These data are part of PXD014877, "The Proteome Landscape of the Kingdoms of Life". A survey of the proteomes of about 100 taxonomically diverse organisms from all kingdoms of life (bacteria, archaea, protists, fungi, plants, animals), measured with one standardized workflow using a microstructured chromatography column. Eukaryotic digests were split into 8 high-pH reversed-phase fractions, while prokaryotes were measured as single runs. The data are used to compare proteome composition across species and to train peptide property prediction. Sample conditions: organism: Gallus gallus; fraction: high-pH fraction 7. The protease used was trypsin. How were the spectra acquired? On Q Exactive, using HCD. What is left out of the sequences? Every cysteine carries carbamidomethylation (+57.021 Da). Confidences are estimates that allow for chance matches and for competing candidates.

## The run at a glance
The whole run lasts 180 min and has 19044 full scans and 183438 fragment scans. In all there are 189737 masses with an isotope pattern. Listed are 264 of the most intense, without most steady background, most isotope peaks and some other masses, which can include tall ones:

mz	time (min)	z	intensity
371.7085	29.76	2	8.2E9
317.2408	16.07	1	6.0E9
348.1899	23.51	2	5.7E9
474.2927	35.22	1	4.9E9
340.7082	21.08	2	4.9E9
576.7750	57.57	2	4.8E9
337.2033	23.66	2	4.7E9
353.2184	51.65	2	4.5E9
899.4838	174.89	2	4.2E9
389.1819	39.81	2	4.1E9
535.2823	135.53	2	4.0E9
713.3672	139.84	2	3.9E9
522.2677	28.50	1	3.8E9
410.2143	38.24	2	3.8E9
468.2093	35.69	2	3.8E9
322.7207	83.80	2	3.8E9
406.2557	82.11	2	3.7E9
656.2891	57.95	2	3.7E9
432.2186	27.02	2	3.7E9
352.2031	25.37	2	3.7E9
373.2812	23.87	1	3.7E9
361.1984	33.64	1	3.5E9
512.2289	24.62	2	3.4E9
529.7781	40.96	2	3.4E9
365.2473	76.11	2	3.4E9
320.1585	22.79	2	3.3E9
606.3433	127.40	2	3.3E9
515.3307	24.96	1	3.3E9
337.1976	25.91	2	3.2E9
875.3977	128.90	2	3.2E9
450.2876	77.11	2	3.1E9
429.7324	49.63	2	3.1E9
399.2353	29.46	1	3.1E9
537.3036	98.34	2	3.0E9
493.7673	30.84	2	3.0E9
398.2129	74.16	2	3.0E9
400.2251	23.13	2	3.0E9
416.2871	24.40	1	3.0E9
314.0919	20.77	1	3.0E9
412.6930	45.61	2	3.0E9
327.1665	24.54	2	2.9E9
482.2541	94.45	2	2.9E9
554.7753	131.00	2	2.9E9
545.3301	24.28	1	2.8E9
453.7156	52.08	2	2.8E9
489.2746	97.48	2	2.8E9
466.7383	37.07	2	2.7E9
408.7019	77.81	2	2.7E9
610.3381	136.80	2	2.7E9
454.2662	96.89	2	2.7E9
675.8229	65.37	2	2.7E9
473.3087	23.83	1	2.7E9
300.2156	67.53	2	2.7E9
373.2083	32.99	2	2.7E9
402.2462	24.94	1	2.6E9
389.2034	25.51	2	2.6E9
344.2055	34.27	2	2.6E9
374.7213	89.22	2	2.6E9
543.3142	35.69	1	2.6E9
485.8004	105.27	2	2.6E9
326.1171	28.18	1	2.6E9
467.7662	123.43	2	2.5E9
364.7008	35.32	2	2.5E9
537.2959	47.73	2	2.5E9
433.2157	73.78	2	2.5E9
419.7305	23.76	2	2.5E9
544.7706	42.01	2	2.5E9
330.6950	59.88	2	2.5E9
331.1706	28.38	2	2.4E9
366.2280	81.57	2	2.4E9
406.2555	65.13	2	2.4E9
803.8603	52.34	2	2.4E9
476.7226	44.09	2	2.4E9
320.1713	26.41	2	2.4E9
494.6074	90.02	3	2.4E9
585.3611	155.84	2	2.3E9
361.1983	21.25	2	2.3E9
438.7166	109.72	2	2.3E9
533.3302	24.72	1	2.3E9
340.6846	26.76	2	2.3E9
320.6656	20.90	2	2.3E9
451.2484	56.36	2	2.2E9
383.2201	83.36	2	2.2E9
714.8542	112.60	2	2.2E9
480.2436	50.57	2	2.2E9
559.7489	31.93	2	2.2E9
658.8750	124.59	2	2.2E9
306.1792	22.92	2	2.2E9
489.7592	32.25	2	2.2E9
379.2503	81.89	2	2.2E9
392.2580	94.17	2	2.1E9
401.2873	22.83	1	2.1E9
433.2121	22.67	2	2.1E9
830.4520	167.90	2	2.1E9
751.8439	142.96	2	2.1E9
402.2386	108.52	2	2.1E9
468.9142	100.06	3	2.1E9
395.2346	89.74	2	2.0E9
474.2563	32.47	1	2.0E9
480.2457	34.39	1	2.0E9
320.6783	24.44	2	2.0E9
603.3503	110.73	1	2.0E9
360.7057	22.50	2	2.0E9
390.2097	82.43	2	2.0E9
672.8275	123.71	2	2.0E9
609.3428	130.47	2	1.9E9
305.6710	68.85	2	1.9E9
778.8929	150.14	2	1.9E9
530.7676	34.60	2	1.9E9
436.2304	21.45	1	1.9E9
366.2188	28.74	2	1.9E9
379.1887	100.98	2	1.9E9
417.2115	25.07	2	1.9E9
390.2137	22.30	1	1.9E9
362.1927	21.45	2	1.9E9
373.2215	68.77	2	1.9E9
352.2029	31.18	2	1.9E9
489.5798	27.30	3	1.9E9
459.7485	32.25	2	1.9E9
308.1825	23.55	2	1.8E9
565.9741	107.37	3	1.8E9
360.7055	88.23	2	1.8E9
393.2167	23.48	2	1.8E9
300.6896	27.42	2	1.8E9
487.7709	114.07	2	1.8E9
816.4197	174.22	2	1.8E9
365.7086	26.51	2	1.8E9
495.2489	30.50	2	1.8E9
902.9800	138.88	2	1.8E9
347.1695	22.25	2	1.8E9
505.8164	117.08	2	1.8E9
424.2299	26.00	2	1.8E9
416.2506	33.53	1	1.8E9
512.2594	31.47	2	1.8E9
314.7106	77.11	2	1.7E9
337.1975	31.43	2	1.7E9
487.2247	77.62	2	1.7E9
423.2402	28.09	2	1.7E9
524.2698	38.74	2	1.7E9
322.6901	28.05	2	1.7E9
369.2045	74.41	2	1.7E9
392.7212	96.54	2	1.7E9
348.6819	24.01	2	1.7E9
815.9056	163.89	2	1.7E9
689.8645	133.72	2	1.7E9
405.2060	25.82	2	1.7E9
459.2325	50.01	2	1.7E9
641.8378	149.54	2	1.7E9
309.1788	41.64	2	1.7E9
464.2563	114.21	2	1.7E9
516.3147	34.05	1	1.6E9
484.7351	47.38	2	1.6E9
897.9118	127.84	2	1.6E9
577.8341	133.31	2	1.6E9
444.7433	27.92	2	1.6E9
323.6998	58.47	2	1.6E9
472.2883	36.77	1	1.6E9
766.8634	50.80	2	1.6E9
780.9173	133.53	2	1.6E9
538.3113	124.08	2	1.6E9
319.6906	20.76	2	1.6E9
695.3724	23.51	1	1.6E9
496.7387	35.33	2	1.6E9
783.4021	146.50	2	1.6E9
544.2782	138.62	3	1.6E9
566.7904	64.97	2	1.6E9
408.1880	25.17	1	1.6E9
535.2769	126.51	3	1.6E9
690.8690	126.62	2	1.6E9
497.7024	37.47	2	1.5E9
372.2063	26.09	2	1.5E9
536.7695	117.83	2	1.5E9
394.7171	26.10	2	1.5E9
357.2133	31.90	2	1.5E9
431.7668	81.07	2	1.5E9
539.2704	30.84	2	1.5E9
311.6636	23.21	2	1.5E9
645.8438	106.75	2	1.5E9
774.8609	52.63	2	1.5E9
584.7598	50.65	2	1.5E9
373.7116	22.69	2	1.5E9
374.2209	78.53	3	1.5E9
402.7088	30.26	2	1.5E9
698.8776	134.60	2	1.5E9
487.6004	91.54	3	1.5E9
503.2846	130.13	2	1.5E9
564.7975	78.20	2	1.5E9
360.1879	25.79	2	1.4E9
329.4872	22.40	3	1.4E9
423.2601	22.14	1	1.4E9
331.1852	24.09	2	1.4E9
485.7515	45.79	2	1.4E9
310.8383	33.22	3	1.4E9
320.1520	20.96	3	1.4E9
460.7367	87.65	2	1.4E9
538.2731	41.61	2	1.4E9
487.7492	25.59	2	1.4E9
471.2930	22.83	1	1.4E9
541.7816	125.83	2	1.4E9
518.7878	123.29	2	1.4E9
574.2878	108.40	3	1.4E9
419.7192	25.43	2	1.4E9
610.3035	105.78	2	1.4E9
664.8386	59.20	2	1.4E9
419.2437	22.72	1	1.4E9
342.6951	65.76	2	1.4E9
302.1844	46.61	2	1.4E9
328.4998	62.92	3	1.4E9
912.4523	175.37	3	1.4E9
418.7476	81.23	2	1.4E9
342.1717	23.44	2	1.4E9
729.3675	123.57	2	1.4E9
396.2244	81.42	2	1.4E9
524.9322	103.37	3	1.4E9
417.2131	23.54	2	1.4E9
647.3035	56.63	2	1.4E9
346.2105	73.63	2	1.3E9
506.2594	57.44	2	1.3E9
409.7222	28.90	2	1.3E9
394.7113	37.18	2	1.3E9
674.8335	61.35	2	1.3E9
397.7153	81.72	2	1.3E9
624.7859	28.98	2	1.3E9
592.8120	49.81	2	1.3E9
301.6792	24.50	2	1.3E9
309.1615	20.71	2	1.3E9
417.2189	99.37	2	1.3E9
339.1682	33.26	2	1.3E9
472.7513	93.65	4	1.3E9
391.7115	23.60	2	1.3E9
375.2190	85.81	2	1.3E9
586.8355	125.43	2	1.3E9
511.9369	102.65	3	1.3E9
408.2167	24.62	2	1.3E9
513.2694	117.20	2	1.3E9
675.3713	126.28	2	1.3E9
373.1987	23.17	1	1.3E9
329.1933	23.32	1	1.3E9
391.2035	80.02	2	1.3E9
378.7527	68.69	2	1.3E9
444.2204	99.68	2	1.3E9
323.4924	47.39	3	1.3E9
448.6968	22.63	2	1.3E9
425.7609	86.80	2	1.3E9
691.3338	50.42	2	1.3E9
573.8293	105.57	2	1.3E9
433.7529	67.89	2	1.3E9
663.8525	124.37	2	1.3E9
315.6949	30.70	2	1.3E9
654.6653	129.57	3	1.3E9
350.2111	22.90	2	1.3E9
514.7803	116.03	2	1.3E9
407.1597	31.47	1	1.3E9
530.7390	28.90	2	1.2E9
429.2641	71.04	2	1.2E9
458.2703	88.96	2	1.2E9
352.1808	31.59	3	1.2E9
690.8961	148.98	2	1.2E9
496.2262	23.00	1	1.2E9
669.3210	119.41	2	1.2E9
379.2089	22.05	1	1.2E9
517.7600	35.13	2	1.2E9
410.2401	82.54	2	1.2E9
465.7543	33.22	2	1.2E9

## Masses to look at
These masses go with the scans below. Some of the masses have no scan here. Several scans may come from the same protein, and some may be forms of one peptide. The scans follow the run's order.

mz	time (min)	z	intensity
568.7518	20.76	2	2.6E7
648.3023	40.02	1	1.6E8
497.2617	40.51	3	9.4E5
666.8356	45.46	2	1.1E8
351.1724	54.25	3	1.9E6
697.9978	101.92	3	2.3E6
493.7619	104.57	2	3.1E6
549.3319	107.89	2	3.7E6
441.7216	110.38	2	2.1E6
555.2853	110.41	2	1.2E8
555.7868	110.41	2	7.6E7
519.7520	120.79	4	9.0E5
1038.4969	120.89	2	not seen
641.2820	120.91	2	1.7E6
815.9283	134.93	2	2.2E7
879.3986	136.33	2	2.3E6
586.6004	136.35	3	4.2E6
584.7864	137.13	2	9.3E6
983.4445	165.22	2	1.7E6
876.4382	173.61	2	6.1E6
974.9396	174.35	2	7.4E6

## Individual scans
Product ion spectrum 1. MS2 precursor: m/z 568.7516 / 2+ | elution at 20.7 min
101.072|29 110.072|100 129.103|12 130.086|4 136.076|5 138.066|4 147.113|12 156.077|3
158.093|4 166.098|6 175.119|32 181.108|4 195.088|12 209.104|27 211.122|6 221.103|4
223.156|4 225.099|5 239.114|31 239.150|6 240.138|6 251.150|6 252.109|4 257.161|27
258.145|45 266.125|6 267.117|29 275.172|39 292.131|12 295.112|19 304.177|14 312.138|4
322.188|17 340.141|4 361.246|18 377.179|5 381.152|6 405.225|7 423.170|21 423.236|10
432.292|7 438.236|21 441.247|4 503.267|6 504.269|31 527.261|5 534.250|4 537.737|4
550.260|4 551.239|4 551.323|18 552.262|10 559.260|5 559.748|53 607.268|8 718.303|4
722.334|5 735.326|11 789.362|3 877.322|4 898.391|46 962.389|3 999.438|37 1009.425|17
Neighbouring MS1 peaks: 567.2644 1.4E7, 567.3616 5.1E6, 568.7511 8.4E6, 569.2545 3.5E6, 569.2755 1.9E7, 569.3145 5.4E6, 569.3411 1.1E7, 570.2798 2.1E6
Ion assignments:
mz,ion
175.12,y1 +R
377.18,y3 +SD
607.27,y5 +TE
735.33,y6 +Q
898.39,y7 +Y
999.44,y8 +T
239.11,b2 +HT
962.39,b8
158.09,y1-NH3
718.30,y6-NH3
221.10,b2-H2O
211.12,a2
559.75,parent-H2O++
101.07,immonium Q
110.07,immonium H
136.08,immonium Y
Call: HTYQTESDR, probability 0.99
From: AMP deaminase (AMPD3, A0A8V0ZAB9)

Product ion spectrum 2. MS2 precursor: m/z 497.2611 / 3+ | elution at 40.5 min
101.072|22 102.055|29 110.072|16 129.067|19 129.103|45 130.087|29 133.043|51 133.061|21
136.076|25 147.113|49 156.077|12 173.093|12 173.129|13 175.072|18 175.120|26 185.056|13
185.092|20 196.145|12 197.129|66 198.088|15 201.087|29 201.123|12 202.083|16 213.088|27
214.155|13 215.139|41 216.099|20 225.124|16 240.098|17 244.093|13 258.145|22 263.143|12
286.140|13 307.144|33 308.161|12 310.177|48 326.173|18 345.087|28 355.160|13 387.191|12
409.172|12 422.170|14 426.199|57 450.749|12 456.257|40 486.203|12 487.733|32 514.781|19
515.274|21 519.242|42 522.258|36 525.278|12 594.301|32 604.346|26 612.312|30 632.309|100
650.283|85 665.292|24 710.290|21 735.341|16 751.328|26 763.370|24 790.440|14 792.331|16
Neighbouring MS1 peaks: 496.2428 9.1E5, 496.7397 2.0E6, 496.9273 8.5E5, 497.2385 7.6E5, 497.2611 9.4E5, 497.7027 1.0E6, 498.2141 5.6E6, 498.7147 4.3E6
Ion assignments:
mz,ion
175.12,y1 +R
604.35,y5
790.44,y7 +SV
450.75,y8-H2O++
514.78,y9-H2O++
515.27,y9-NH3++
225.12,b2-H2O
102.06,a1
215.14,a2
101.07,immonium Q
Call: ELAEQQSVETAKR picked at isotope +1, probability 0.35
From: AMP deaminase (AMPD3, A0A8V0ZAB9), if the peptide is right

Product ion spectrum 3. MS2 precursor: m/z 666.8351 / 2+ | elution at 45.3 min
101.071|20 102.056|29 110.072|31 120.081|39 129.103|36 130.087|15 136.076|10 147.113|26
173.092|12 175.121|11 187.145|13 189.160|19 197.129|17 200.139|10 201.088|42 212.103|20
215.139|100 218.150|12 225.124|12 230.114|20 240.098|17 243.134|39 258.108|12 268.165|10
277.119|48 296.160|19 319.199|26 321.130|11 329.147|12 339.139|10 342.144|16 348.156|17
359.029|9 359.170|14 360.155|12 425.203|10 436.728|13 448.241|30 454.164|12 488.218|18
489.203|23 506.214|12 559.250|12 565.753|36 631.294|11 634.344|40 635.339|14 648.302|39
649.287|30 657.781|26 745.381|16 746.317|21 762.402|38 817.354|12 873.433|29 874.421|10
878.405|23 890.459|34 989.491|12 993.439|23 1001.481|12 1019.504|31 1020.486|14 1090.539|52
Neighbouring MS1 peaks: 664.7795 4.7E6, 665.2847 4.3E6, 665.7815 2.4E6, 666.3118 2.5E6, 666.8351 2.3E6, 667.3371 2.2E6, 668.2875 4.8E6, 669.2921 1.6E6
Ion assignments:
mz,ion
147.11,y1 +K
218.15,y2 +A
319.20,y3 +T
448.24,y4 +E
634.34,y6 +SV
762.40,y7 +Q
890.46,y8 +Q
1019.50,y9 +E
1090.54,y10 +A
243.13,b2 +EL
129.10,y1-H2O
130.09,y1-NH3
200.14,y2-H2O
745.38,y7-NH3
873.43,y8-NH3
436.73,y8-H2O++
225.12,b2-H2O
296.16,b3-H2O
425.20,b4-H2O
102.06,a1
215.14,a2
173.09,internal TA
201.09,internal AE
230.11,internal EQ-CO
240.10,internal EQ-H2O
258.11,internal EQ
329.15,internal AEQ
101.07,immonium Q
Call: ELAEQQSVETAK, probability 0.99
From: AMP deaminase (AMPD3, A0A8V0ZAB9)

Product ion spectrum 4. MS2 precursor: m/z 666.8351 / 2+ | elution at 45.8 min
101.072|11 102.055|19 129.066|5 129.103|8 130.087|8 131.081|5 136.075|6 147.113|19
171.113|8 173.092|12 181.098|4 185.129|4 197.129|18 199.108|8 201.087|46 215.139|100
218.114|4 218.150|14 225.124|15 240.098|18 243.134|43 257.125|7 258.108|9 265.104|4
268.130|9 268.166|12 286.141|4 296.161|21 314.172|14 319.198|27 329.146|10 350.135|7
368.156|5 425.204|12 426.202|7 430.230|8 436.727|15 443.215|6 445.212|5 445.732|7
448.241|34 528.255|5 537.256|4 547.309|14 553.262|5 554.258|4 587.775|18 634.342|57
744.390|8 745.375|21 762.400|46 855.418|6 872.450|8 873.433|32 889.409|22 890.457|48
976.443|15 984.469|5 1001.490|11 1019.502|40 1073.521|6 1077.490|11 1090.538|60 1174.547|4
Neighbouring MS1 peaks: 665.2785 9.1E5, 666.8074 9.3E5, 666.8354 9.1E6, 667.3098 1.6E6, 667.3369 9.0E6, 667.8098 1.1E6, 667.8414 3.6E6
The same precursor as scan 3. Recurring here: scan 3's y2, y3, y4, y6, y7, y8, y9 and y10.
Ion assignments:
mz,ion
147.11,y1 +K
218.15,y2 +A
319.20,y3 +T
448.24,y4 +E
547.31,y5 +V
634.34,y6 +S
762.40,y7 +Q
890.46,y8 +Q
445.73,y8++
1019.50,y9 +E
1090.54,y10 +A
243.13,b2 +EL
314.17,b3 +A
443.22,b4 +E
129.10,y1-H2O
130.09,y1-NH3
430.23,y4-H2O
744.39,y7-H2O
745.38,y7-NH3
872.45,y8-H2O
873.43,y8-NH3
436.73,y8-H2O++
1001.49,y9-H2O
1073.52,y10-NH3
537.26,y10-NH3++
225.12,b2-H2O
296.16,b3-H2O
425.20,b4-H2O
553.26,b5-H2O
102.06,a1
215.14,a2
173.09,internal TA
185.13,internal LA
201.09,internal AE
240.10,internal EQ-H2O
257.13,internal QQ
258.11,internal EQ
329.15,internal AEQ
101.07,immonium Q
Call: ELAEQQSVETAK, probability 0.99
From: AMP deaminase (AMPD3, A0A8V0ZAB9)

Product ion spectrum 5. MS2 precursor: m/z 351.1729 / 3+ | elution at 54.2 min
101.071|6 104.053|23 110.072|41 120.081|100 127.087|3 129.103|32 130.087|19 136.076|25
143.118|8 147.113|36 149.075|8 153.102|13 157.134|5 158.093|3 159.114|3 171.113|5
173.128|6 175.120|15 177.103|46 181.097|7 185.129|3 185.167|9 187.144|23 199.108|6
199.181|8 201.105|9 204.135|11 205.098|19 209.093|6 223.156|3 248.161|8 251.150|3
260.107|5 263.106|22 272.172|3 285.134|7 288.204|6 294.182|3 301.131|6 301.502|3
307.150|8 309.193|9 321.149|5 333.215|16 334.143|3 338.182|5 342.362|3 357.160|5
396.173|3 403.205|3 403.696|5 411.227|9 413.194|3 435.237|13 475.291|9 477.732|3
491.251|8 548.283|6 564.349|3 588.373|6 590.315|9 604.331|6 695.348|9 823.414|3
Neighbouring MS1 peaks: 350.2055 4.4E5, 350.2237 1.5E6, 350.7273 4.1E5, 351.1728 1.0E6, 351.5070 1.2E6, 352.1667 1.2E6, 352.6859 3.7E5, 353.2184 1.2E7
Ion assignments:
mz,ion
147.11,y1 +K
248.16,y2 +T
411.23,y3 +Y
548.28,y4 +H
695.35,y5 +F
823.41,y6 +Q
477.73,y7++ +M
357.16,b3 +PMQ
321.15,b5++ +FH
129.10,y1-H2O
130.09,y1-NH3
403.21,y6-H2O++
403.70,y6-NH3++
201.11,a2
260.11,internal MQ
285.13,internal FH
301.13,internal HY
413.19,internal QFH
101.07,immonium Q
104.05,immonium M
110.07,immonium H
120.08,immonium F
136.08,immonium Y
Call: PMQFHYTK, probability 0.99
From: AMP deaminase (AMPD3, A0A8V0ZAB9)

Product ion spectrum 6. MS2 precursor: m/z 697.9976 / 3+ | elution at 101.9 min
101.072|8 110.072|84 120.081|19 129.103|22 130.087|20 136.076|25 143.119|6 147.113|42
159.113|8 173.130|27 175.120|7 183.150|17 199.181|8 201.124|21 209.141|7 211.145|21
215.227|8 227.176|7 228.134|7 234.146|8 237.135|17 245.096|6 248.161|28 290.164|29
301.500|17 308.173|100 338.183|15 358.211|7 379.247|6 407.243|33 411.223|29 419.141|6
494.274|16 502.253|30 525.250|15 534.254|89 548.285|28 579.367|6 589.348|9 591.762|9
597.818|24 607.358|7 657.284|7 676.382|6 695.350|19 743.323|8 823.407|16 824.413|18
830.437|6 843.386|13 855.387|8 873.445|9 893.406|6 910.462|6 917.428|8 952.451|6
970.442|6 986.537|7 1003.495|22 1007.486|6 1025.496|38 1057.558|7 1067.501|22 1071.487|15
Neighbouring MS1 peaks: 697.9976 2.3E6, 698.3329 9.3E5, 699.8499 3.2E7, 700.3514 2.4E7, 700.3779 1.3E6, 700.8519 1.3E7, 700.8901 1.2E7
Compared with scan 5, this peptide measures about 1040.47 Da heavier. Recurring here: scan 5's y1, y2, y3, y4, y5 and y6.
Ion assignments:
mz,ion
147.11,y1 +K
248.16,y2 +T
411.22,y3 +Y
548.29,y4 +H
695.35,y5 +F
823.41,y6 +Q
970.44,y7 +M[Oxidation]
1067.50,y8 +P
534.25,y8++
591.76,y9++ +D
743.32,y12++ +STD
843.39,y14++ +SL
308.17,b3 +GLH
407.24,b4 +V
494.27,b5 +S
607.36,b6 +L
910.46,b9 +STD
1025.50,b10 +D
129.10,y1-H2O
130.09,y1-NH3
952.45,y7-H2O
502.25,y8-CH4SO++
525.25,y8-H2O++
290.16,b3-H2O
589.35,b6-H2O
676.38,b7-H2O
1007.49,b10-H2O
143.12,a2
379.25,a4
579.37,a6
173.13,internal SL-CO
201.12,internal SL
209.14,internal HV-CO
237.14,internal HV
245.10,internal PM[Oxidation]
419.14,internal STDD
657.28,internal PM[Oxidation]QFH
101.07,immonium Q
110.07,immonium H
120.08,immonium F
136.08,immonium Y
Call: GLHVSLSTDDPM[Oxidation]QFHYTK, probability 0.99
From: AMP deaminase (AMPD3, A0A8V0ZAB9)

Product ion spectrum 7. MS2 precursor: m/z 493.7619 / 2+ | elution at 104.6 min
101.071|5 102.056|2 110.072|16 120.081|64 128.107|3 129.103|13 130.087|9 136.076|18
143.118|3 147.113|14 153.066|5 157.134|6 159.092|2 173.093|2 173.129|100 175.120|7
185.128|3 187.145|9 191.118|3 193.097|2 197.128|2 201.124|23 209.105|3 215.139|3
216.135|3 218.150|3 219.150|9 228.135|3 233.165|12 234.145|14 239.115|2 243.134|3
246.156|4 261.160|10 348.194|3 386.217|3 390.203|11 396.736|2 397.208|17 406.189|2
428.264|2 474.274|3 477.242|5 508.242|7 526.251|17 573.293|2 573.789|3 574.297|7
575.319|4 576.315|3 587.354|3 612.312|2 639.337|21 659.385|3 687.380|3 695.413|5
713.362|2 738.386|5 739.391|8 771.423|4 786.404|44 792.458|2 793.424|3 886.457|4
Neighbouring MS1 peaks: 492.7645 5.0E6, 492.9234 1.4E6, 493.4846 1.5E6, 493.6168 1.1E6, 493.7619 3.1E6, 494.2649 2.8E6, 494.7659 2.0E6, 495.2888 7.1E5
Ion assignments:
mz,ion
147.11,y1 +K
234.15,y2 +S
397.21,y3 +Y
526.25,y4 +E
639.34,y5 +L
786.40,y6 +F
201.12,b2 +SL
348.19,b3 +F
129.10,y1-H2O
130.09,y1-NH3
216.14,y2-H2O
508.24,y4-H2O
173.13,a2
215.14,internal LE-CO
233.17,internal LF-CO
243.13,internal LE
261.16,internal LF
390.20,internal FLE
102.06,immonium E
120.08,immonium F
136.08,immonium Y
Call: SLFLEYSK, probability 0.99
From: AMP deaminase (AMPD3, A0A8V0ZAB9) (or a close relative)

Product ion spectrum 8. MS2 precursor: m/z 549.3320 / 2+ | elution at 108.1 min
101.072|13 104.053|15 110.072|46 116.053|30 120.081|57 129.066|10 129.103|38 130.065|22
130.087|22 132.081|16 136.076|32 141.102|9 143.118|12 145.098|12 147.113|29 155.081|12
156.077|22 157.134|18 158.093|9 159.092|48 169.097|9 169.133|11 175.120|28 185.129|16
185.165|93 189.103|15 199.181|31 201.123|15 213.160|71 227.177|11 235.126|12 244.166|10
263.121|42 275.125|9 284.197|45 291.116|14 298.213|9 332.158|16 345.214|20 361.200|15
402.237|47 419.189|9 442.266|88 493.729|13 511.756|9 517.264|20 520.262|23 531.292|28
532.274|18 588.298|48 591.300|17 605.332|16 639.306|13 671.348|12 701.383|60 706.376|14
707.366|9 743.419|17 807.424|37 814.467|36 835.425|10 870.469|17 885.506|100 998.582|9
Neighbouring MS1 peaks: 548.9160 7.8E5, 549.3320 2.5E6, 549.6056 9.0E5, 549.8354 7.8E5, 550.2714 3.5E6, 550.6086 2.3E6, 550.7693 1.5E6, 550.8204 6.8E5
Ion assignments:
mz,ion
147.11,y1 +K
345.21,y3 +PT
402.24,y4 +G
517.26,y5 +D
588.30,y6 +A
701.38,y7 +I
814.47,y8 +L
885.51,y9 +A
998.58,y10 +L
213.16,b2 +VL
284.20,b3 +A
129.10,y1-H2O
130.09,y1-NH3
185.17,a2
298.21,internal LAL
Call: VLALIADGPTK, probability 0.99
From: AMP deaminase (AMPD3, A0A8V0ZAB9)

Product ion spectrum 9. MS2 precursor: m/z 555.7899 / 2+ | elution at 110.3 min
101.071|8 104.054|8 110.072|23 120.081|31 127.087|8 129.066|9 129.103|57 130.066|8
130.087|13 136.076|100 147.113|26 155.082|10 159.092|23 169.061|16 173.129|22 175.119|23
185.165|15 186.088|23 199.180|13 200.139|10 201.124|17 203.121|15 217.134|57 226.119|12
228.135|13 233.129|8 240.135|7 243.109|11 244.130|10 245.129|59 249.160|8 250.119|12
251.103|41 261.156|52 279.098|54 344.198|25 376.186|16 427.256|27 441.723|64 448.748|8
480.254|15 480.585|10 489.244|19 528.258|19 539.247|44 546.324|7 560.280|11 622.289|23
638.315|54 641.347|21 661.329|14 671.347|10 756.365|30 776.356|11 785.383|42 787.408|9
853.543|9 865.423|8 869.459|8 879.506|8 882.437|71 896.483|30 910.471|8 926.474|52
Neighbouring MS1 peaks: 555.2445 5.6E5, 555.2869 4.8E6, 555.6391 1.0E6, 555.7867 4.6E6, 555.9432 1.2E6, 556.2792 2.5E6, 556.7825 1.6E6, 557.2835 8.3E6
Ion assignments:
mz,ion
147.11,y1 +K
261.16,y2 +N
376.19,y3 +D
539.25,y4 +Y
638.32,y5 +V
785.38,y6 +F
882.44,y7 +P
441.72,y7++
228.14,b3 +GGI
129.10,y1-H2O
130.09,y1-NH3
244.13,y2-NH3
200.14,a3
344.20,internal PFV
622.29,internal PFVYD
120.08,immonium F
136.08,immonium Y
Call: GGIPFVYDNK picked at isotope +1, probability 0.90
From: AMP deaminase (AMPD3, A0A8V0ZAB9)

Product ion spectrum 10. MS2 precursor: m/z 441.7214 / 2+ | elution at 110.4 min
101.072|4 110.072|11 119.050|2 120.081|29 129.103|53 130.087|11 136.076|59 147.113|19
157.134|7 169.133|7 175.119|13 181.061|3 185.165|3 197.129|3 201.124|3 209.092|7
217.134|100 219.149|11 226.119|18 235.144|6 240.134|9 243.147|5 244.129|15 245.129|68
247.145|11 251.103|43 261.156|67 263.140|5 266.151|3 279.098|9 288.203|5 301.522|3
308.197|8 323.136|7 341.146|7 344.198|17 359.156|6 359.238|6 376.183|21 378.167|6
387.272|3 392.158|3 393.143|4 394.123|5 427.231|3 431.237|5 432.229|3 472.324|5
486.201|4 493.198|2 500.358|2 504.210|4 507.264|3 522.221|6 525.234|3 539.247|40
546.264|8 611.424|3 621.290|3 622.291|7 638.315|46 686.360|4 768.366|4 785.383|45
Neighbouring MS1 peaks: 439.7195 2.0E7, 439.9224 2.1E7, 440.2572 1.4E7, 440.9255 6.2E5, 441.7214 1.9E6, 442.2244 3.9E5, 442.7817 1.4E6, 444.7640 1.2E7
Ion assignments:
mz,ion
147.11,y1 +K
261.16,y2 +N
376.18,y3 +D
539.25,y4 +Y
638.32,y5 +V
785.38,y6 +F
245.13,b2 +PF
344.20,b3 +V
507.26,b4 +Y
622.29,b5 +D
129.10,y1-H2O
130.09,y1-NH3
243.15,y2-H2O
244.13,y2-NH3
359.16,y3-NH3
522.22,y4-NH3
621.29,y5-NH3
217.13,a2
219.15,internal FV-CO
235.14,internal VY-CO
247.15,internal FV
251.10,internal YD-CO
263.14,internal VY
279.10,internal YD
378.17,internal VYD
393.14,internal YDN
525.23,internal FVYD
120.08,immonium F
136.08,immonium Y
Call: PFVYDNK, probability 0.99
From: AMP deaminase (AMPD3, A0A8V0ZAB9)

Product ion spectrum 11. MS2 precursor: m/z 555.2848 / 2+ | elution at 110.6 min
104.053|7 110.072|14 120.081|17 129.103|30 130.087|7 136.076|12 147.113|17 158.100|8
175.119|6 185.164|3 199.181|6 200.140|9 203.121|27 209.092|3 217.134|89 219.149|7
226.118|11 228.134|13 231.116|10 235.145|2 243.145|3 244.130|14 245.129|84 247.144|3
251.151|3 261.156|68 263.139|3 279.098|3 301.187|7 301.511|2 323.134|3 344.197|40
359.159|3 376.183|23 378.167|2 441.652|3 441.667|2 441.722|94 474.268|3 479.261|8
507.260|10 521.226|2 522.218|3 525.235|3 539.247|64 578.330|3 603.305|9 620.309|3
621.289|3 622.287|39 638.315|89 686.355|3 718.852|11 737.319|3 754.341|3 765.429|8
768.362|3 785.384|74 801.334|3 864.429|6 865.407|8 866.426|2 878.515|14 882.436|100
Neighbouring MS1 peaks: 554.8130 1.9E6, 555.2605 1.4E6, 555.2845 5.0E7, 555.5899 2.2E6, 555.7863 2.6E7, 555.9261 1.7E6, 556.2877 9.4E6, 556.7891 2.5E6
Relative to scan 10, the neutral mass is about 227.13 Da heavier. The two peak together, so the shorter may have broken off the longer in the ion source. The peaks in common include that scan's y1, y2, y3, y4, y5 and y6.
Ion assignments:
mz,ion
147.11,y1 +K
261.16,y2 +N
376.18,y3 +D
539.25,y4 +Y
638.32,y5 +V
785.38,y6 +F
882.44,y7 +P
441.72,y7++
228.13,b3 +GGI
129.10,y1-H2O
130.09,y1-NH3
243.15,y2-H2O
244.13,y2-NH3
359.16,y3-NH3
522.22,y4-NH3
620.31,y5-H2O
621.29,y5-NH3
768.36,y6-NH3
864.43,y7-H2O
865.41,y7-NH3
200.14,a3
217.13,internal PF-CO
219.15,internal FV-CO
235.15,internal VY-CO
245.13,internal PF
247.14,internal FV
263.14,internal VY
279.10,internal YD
344.20,internal PFV
378.17,internal VYD
507.26,internal PFVY
525.24,internal FVYD
622.29,internal PFVYD
120.08,immonium F
136.08,immonium Y
Call: GGIPFVYDNK, probability 0.99
From: AMP deaminase (AMPD3, A0A8V0ZAB9)

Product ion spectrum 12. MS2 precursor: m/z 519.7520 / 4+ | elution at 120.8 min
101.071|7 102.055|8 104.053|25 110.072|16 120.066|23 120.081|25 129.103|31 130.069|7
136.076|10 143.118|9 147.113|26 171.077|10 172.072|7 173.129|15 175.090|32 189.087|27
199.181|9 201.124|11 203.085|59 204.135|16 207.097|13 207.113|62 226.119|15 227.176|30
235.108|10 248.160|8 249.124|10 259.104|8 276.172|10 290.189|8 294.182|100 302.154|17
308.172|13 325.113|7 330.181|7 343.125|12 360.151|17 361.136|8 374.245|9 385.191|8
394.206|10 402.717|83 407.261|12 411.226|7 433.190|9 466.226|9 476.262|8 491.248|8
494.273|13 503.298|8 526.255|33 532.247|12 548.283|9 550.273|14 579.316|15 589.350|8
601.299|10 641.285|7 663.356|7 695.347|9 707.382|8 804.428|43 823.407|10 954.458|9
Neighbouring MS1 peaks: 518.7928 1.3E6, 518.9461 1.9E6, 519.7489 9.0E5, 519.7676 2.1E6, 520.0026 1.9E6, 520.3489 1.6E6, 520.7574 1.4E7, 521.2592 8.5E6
Against scan 6, the neutral mass is about 15.99 Da lighter. Recurring here: scan 6's b3, b5, y1, y2, y3, y4, y5 and y6. Moved by the same mass, divided by the ion's charge: that scan's y7 to 954.46, y8++ to 526.26.
Ion assignments:
mz,ion
147.11,y1 +K
248.16,y2 +T
411.23,y3 +Y
548.28,y4 +H
695.35,y5 +F
823.41,y6 +Q
954.46,y7 +M
526.26,y8++ +P
641.29,y10++ +DD
308.17,b3 +GLH
494.27,b5 +VS
129.10,y1-H2O
476.26,b5-H2O
589.35,b6-H2O
143.12,a2
101.07,immonium Q
104.05,immonium M
110.07,immonium H
120.08,immonium F
136.08,immonium Y
Call: GLHVSLSTDDPMQFHYTK, probability 0.99
From: AMP deaminase (AMPD3, A0A8V0ZAB9)

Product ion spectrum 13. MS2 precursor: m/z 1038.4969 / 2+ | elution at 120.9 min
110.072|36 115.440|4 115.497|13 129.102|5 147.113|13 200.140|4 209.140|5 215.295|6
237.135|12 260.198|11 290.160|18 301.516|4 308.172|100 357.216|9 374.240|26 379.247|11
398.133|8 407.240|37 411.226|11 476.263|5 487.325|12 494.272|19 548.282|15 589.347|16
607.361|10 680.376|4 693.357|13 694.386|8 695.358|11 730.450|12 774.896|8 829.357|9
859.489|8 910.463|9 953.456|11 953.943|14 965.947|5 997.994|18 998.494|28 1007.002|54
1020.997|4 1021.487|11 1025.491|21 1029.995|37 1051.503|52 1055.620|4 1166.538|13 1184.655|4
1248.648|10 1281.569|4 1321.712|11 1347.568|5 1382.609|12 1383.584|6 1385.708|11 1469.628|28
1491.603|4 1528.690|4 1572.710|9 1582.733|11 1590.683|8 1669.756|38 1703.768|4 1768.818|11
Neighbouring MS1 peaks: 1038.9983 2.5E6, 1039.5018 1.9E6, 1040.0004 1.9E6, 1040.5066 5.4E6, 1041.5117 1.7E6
Same neutral mass as scan 12, in a different charge state and at about the same time. Shared peaks include that scan's b3, b5, y1, y3, y4 and y5.
Ion assignments:
mz,ion
147.11,y1 +K
411.23,y3 +YT
548.28,y4 +H
695.36,y5 +F
1051.50,y8 +PMQ
1166.54,y9 +D
1281.57,y10 +D
1382.61,y11 +T
1469.63,y12 +S
1582.73,y13 +L
1669.76,y14 +S
1768.82,y15 +V
953.46,y16++ +H
308.17,b3 +GLH
407.24,b4 +V
494.27,b5 +S
607.36,b6 +L
694.39,b7 +S
910.46,b9 +TD
1025.49,b10 +D
1528.69,b14
129.10,y1-H2O
290.16,b3-H2O
476.26,b5-H2O
589.35,b6-H2O
379.25,a4
1030.00,parent-NH3++
209.14,internal HV-CO
237.14,internal HV
110.07,immonium H
Call: GLHVSLSTDDPMQFHYTK, probability 0.99
From: AMP deaminase (AMPD3, A0A8V0ZAB9)

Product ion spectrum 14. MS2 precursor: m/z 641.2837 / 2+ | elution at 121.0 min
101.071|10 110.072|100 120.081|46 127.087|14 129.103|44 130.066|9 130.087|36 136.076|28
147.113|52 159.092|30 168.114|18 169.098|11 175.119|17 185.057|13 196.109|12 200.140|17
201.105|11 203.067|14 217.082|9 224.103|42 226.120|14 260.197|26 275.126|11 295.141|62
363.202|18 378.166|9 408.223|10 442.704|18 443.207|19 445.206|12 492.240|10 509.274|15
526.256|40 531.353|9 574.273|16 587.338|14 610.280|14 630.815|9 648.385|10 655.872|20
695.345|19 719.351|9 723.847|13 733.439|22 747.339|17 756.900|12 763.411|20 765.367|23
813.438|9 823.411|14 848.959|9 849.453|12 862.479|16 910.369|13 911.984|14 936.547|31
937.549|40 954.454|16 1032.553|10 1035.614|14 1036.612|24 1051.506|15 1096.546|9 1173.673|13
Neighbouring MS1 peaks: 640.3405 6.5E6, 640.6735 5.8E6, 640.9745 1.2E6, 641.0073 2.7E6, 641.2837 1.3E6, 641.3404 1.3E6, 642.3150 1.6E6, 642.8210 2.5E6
Compared with scan 12, this peptide measures about 794.43 Da lighter. Shared peaks include that scan's y1, y6, y7 and y8++.
Ion assignments:
mz,ion
147.11,y1 +K
823.41,y6
954.45,y7 +M
1051.51,y8 +P
526.26,y8++
129.10,y1-H2O
130.09,y1-NH3
203.07,a2
101.07,immonium Q
110.07,immonium H
120.08,immonium F
136.08,immonium Y
Call: DDPMQFHYTK, probability 0.99
From: AMP deaminase (AMPD3, A0A8V0ZAB9)

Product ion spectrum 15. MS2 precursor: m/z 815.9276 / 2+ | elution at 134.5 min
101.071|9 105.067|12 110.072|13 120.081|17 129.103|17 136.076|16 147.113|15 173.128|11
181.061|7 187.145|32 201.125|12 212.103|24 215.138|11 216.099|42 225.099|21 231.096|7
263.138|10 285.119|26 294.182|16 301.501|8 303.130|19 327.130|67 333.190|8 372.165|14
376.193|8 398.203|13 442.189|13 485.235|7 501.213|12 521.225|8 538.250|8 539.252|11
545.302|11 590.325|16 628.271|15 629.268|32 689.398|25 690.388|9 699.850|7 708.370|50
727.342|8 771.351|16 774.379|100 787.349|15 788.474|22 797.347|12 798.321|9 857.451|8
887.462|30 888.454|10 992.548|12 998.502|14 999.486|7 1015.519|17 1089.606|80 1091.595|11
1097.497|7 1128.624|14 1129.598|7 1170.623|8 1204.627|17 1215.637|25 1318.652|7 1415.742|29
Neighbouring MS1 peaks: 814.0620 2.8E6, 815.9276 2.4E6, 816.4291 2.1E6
Ion assignments:
mz,ion
147.11,y1 +K
333.19,y2 +W
774.38,y6
887.46,y7 +I
1015.52,y8 +Q
1215.64,y10 +SL
1415.74,y12 +SL
216.10,b2 +SQ
303.13,b3 +S
129.10,y1-H2O
998.50,y8-NH3
285.12,b3-H2O
398.20,b4-H2O
485.24,b5-H2O
442.19,internal PSQE
628.27,internal PSQEW
101.07,immonium Q
Call: SQSLSLQIPSQEWK, probability 0.99
From: AMP deaminase (AMPD3, A0A8V0ZAB9)

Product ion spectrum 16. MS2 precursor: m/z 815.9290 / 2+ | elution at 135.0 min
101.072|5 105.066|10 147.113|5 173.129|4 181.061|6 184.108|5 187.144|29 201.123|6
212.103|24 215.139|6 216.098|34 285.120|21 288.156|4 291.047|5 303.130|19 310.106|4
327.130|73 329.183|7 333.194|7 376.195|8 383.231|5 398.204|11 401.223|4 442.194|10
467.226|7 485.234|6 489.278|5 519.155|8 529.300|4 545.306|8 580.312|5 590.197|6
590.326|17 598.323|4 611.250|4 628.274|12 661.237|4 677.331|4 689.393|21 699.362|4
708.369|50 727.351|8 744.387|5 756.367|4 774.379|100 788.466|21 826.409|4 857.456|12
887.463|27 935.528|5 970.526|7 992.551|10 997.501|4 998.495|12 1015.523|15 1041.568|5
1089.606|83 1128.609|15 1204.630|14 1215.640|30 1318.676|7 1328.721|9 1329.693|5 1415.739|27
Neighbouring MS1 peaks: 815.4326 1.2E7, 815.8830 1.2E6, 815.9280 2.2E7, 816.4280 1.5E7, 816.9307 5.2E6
The same precursor as scan 15. The peaks in common include that scan's b3, y1, y2, y6, y7, y8, y10 and y12.
Ion assignments:
mz,ion
147.11,y1 +K
333.19,y2 +W
677.33,y5 +SQE
774.38,y6 +P
887.46,y7 +I
1015.52,y8 +Q
1128.61,y9 +L
1215.64,y10 +S
1328.72,y11 +L
1415.74,y12 +S
216.10,b2 +SQ
303.13,b3 +S
744.39,b7
1041.57,b10 +IPS
756.37,y6-H2O
997.50,y8-H2O
998.50,y8-NH3
285.12,b3-H2O
398.20,b4-H2O
485.23,b5-H2O
598.32,b6-H2O
727.35,b7-NH3
173.13,internal SL-CO
201.12,internal SL
288.16,internal SLS
329.18,internal QSL
442.19,internal PSQE
628.27,internal PSQEW
101.07,immonium Q
Call: SQSLSLQIPSQEWK, probability 0.99
From: AMP deaminase (AMPD3, A0A8V0ZAB9)
Likely co-fragmented peptide: TIPNDPGFVVTLSNR [z=2] - b2 215.14, y3 376.20, y4 489.28, y5 590.33, y6 689.39, y7 788.47, y8 935.53, y9 992.55, y10 1089.61, y11 1204.63, y12 1318.68

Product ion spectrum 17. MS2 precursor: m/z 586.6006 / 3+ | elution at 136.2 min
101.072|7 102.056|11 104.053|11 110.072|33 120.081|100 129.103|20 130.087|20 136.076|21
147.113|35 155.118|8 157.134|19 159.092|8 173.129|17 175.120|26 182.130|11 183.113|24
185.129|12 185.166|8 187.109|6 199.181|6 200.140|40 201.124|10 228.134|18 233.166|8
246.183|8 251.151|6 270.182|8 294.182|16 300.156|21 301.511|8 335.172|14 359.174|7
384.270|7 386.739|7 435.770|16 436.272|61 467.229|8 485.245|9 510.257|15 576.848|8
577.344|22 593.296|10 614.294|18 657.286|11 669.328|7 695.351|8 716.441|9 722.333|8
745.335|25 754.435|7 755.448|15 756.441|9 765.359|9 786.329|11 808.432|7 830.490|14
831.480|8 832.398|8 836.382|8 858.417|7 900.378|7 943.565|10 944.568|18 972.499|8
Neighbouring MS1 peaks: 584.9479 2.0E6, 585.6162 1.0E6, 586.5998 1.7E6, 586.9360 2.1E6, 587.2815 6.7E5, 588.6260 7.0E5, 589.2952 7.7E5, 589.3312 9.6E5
Ion assignments:
mz,ion
147.11,y1 +K
294.18,y2 +F
510.26,y4 +SE
657.29,y5 +M[Oxidation]
786.33,y6 +E
900.38,y7 +N
485.25,b4
614.29,b5 +E
745.34,b6 +M
858.42,b7 +L
129.10,y1-H2O
130.09,y1-NH3
593.30,y5-CH4SO
722.33,y6-CH4SO
836.38,y7-CH4SO
359.17,internal MLN
467.23,internal SLHE
102.06,immonium E
104.05,immonium M
110.07,immonium H
120.08,immonium F
Call: FSLHEMLNEM[Oxidation]SEFK, probability 0.99
From: AMP deaminase (AMPD3, A0A8V0ZAB9)

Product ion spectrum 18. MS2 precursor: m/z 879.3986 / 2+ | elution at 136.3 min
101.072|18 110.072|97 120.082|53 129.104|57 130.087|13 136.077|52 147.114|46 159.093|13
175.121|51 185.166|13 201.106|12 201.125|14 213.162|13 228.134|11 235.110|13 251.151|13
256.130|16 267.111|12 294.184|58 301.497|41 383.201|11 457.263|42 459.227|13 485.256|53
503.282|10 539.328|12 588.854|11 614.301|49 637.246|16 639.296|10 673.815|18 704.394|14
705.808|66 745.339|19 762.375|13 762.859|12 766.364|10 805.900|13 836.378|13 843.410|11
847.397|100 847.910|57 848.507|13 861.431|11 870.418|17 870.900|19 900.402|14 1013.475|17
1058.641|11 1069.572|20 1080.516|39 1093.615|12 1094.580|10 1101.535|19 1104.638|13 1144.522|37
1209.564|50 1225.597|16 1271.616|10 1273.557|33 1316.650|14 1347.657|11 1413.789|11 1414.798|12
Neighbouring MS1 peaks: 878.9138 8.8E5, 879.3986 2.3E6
Same neutral mass as scan 17, in a different charge state and at about the same time. Shared peaks include scan 17's b4, b5, b6, y1 and y2.
Ion assignments:
mz,ion
147.11,y1 +K
294.18,y2 +F
900.40,y7
1013.48,y8 +L
1144.52,y9 +M
1273.56,y10 +E
705.81,y11++ +H
235.11,b2 +FS
485.26,b4 +LH
614.30,b5 +E
745.34,b6 +M
1101.54,b9 +LNE
129.10,y1-H2O
130.09,y1-NH3
639.30,y5-H2O
1080.52,y9-CH4SO
1209.56,y10-CH4SO
673.82,y11-CH4SO++
457.26,a4
870.42,parent-H2O++
870.90,parent-NH3++
110.07,immonium H
120.08,immonium F
Call: FSLHEMLNEM[Oxidation]SEFK, probability 0.99
From: AMP deaminase (AMPD3, A0A8V0ZAB9)

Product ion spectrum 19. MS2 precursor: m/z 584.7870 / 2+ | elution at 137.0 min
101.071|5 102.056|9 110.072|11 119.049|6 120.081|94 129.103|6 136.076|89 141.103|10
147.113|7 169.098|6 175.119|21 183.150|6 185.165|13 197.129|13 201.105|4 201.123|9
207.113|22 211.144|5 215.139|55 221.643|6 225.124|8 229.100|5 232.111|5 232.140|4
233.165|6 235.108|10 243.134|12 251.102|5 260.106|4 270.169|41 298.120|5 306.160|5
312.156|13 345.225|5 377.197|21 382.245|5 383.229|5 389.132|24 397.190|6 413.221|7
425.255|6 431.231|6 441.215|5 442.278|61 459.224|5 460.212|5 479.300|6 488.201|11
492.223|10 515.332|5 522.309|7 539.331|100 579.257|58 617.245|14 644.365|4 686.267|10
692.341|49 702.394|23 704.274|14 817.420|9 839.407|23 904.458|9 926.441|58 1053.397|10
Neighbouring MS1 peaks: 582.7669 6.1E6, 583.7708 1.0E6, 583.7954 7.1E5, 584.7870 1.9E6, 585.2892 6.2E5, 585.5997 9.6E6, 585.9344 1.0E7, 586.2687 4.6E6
Ion assignments:
mz,ion
175.12,y1 +R
306.16,y2 +M
377.20,y3 +A
492.22,y4 +D
579.26,y5 +S
692.34,y6 +L
839.41,y7 +F
926.44,y8 +S
243.13,b2 +EL
225.12,b2-H2O
312.16,b3-H2O
459.22,b4-H2O
102.06,a1
215.14,a2
201.12,internal LS
207.11,internal SF-CO
235.11,internal SF
120.08,immonium F
Call: ELSFLSDAMR, probability 0.99
From: AMP deaminase (AMPD3, A0A8V0ZAB9)

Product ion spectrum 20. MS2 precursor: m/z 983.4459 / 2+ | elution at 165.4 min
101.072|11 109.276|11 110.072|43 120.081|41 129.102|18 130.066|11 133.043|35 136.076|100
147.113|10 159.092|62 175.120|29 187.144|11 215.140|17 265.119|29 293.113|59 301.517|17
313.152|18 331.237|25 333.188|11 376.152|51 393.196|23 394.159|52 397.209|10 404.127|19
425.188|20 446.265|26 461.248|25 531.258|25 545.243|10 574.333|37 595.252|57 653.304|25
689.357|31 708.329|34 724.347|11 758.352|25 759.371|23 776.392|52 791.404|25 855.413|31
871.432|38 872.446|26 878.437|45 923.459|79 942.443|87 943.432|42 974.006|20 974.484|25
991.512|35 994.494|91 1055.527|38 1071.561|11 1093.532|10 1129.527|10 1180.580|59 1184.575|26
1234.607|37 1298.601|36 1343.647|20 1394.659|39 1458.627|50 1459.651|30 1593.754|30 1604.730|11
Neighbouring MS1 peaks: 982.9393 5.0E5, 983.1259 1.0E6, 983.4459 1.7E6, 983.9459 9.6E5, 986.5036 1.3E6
Ion assignments:
mz,ion
175.12,y1 +R
393.20,y3 +AM[Oxidation]
595.25,y5 +SD
708.33,y6 +L
855.41,y7 +F
942.44,y8 +S
1055.53,y9 +L
1184.58,y10 +E
1298.60,y11 +N
1458.63,y12 +C
293.11,b2 +YE
394.16,b3 +T
531.26,y5-CH4SO
791.40,y7-CH4SO
878.44,y8-CH4SO
1234.61,y11-CH4SO
376.15,b3-H2O
265.12,a2
404.13,internal CNE
120.08,immonium F
133.04,immonium C(cam)
136.08,immonium Y
Call: YETLCNELSFLSDAM[Oxidation]R picked at isotope +1, probability 0.99
From: AMP deaminase (AMPD3, A0A8V0ZAB9)

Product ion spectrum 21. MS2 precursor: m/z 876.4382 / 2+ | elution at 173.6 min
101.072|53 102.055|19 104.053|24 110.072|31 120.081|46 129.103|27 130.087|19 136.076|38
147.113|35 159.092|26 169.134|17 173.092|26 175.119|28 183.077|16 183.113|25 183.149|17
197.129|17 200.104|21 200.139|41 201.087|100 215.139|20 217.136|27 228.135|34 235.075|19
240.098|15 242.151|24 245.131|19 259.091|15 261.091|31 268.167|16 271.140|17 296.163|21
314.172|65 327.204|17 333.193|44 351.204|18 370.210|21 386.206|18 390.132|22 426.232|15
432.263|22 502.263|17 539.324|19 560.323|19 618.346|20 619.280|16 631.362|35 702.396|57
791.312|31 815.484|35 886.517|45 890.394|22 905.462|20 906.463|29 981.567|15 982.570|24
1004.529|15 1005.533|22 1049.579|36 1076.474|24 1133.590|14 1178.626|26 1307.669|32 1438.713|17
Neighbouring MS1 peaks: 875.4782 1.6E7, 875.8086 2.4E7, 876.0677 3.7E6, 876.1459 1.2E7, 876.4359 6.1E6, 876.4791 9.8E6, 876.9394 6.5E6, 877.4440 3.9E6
Ion assignments:
mz,ion
147.11,y1 +K
333.19,y2 +W
432.26,y3 +V
560.32,y4 +Q
631.36,y5 +A
702.40,y6 +A
815.48,y7 +I
886.52,y8 +A
1049.58,y9 +Y
1178.63,y10 +E
1307.67,y11 +E
1438.71,y12 +M
201.09,b2 +EA
314.17,b3 +L
129.10,y1-H2O
130.09,y1-NH3
183.08,b2-H2O
296.16,b3-H2O
102.06,a1
173.09,a2
200.10,internal AQ
200.14,internal QV-CO
217.14,internal LM-CO
228.14,internal QV
245.13,internal LM
259.09,internal EE
261.09,internal ME
271.14,internal AAQ
327.20,internal AIAA
370.21,internal AAQV
390.13,internal MEE
101.07,immonium Q
104.05,immonium M
136.08,immonium Y
159.09,immonium W
Call: EALMEEYAIAAQVWK, probability 0.99
From: AMP deaminase (AMPD3, A0A8V0ZAB9)

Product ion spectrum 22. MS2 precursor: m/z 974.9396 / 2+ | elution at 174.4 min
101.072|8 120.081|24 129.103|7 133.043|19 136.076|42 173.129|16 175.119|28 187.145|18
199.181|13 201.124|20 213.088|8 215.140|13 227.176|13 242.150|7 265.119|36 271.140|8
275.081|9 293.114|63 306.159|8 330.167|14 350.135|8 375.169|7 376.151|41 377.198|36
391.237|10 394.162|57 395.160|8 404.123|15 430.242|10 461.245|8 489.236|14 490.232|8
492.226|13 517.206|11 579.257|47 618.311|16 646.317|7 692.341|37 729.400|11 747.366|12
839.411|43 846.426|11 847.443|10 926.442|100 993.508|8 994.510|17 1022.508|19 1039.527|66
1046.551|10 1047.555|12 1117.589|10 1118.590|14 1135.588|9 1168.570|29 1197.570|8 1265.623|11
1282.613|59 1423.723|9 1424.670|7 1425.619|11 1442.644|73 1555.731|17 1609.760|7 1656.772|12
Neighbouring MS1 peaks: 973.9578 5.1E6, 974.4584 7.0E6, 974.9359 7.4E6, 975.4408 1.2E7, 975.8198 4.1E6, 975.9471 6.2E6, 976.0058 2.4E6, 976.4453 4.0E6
Relative to scan 19, the neutral mass is about 780.31 Da heavier. Recurring here: that scan's y1, y2, y3, y4, y5, y6, y7 and y8.
Ion assignments:
mz,ion
175.12,y1 +R
306.16,y2 +M
377.20,y3 +A
492.23,y4 +D
579.26,y5 +S
692.34,y6 +L
839.41,y7 +F
926.44,y8 +S
1039.53,y9 +L
1168.57,y10 +E
1282.61,y11 +N
1442.64,y12 +C
1555.73,y13 +L
1656.77,y14 +T
293.11,b2 +YE
394.16,b3 +T
1022.51,y9-NH3
1425.62,y12-NH3
376.15,b3-H2O
489.24,b4-H2O
265.12,a2
173.13,internal LS-CO
187.15,internal TL-CO
201.12,internal LS
215.14,internal TL
275.08,internal CN
330.17,internal ELS
375.17,internal TLC
404.12,internal CNE
517.21,internal LCNE
120.08,immonium F
133.04,immonium C(cam)
136.08,immonium Y
Call: YETLCNELSFLSDAMR, probability 0.99
From: AMP deaminase (AMPD3, A0A8V0ZAB9)

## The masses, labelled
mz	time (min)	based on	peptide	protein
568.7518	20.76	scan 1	HTYQTESDR	AMPD3
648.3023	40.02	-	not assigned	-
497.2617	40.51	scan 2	ELAEQQSVETAKR picked at isotope +1 (only a guess)	AMPD3, if the peptide is right
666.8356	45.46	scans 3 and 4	ELAEQQSVETAK	AMPD3
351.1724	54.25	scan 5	PMQFHYTK	AMPD3
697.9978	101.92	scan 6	GLHVSLSTDDPM[Oxidation]QFHYTK	AMPD3
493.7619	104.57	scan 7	SLFLEYSK	AMPD3 (or a close relative)
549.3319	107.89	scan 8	VLALIADGPTK	AMPD3
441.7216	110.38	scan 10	PFVYDNK	AMPD3
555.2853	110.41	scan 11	GGIPFVYDNK	AMPD3
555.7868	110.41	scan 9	GGIPFVYDNK picked at isotope +1	AMPD3
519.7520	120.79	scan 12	GLHVSLSTDDPMQFHYTK	AMPD3
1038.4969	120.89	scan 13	GLHVSLSTDDPMQFHYTK	AMPD3
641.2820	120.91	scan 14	DDPMQFHYTK	AMPD3
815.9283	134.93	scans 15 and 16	SQSLSLQIPSQEWK	AMPD3
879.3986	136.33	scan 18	FSLHEMLNEM[Oxidation]SEFK	AMPD3
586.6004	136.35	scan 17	FSLHEMLNEM[Oxidation]SEFK	AMPD3
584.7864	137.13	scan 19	ELSFLSDAMR	AMPD3
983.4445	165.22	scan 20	YETLCNELSFLSDAM[Oxidation]R picked at isotope +1	AMPD3
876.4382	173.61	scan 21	EALMEEYAIAAQVWK	AMPD3
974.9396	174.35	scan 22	YETLCNELSFLSDAMR	AMPD3

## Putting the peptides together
- Scans 1, 3, 4, 5, 6, 7, 8, 9, 10, 11, 12, 13, 14, 15, 16, 17, 18, 19, 20, 21 and 22: 14 peptides of AMP deaminase (AMPD3, A0A8V0ZAB9). These scans cover residues 111-122, 132-145, 273-282, 308-318, 332-345, 382-390, 685-692, 702-734 and 790-805 of its 814 residues. 1 of the peptides could also come from a close relative. Scan 2 may belong here too.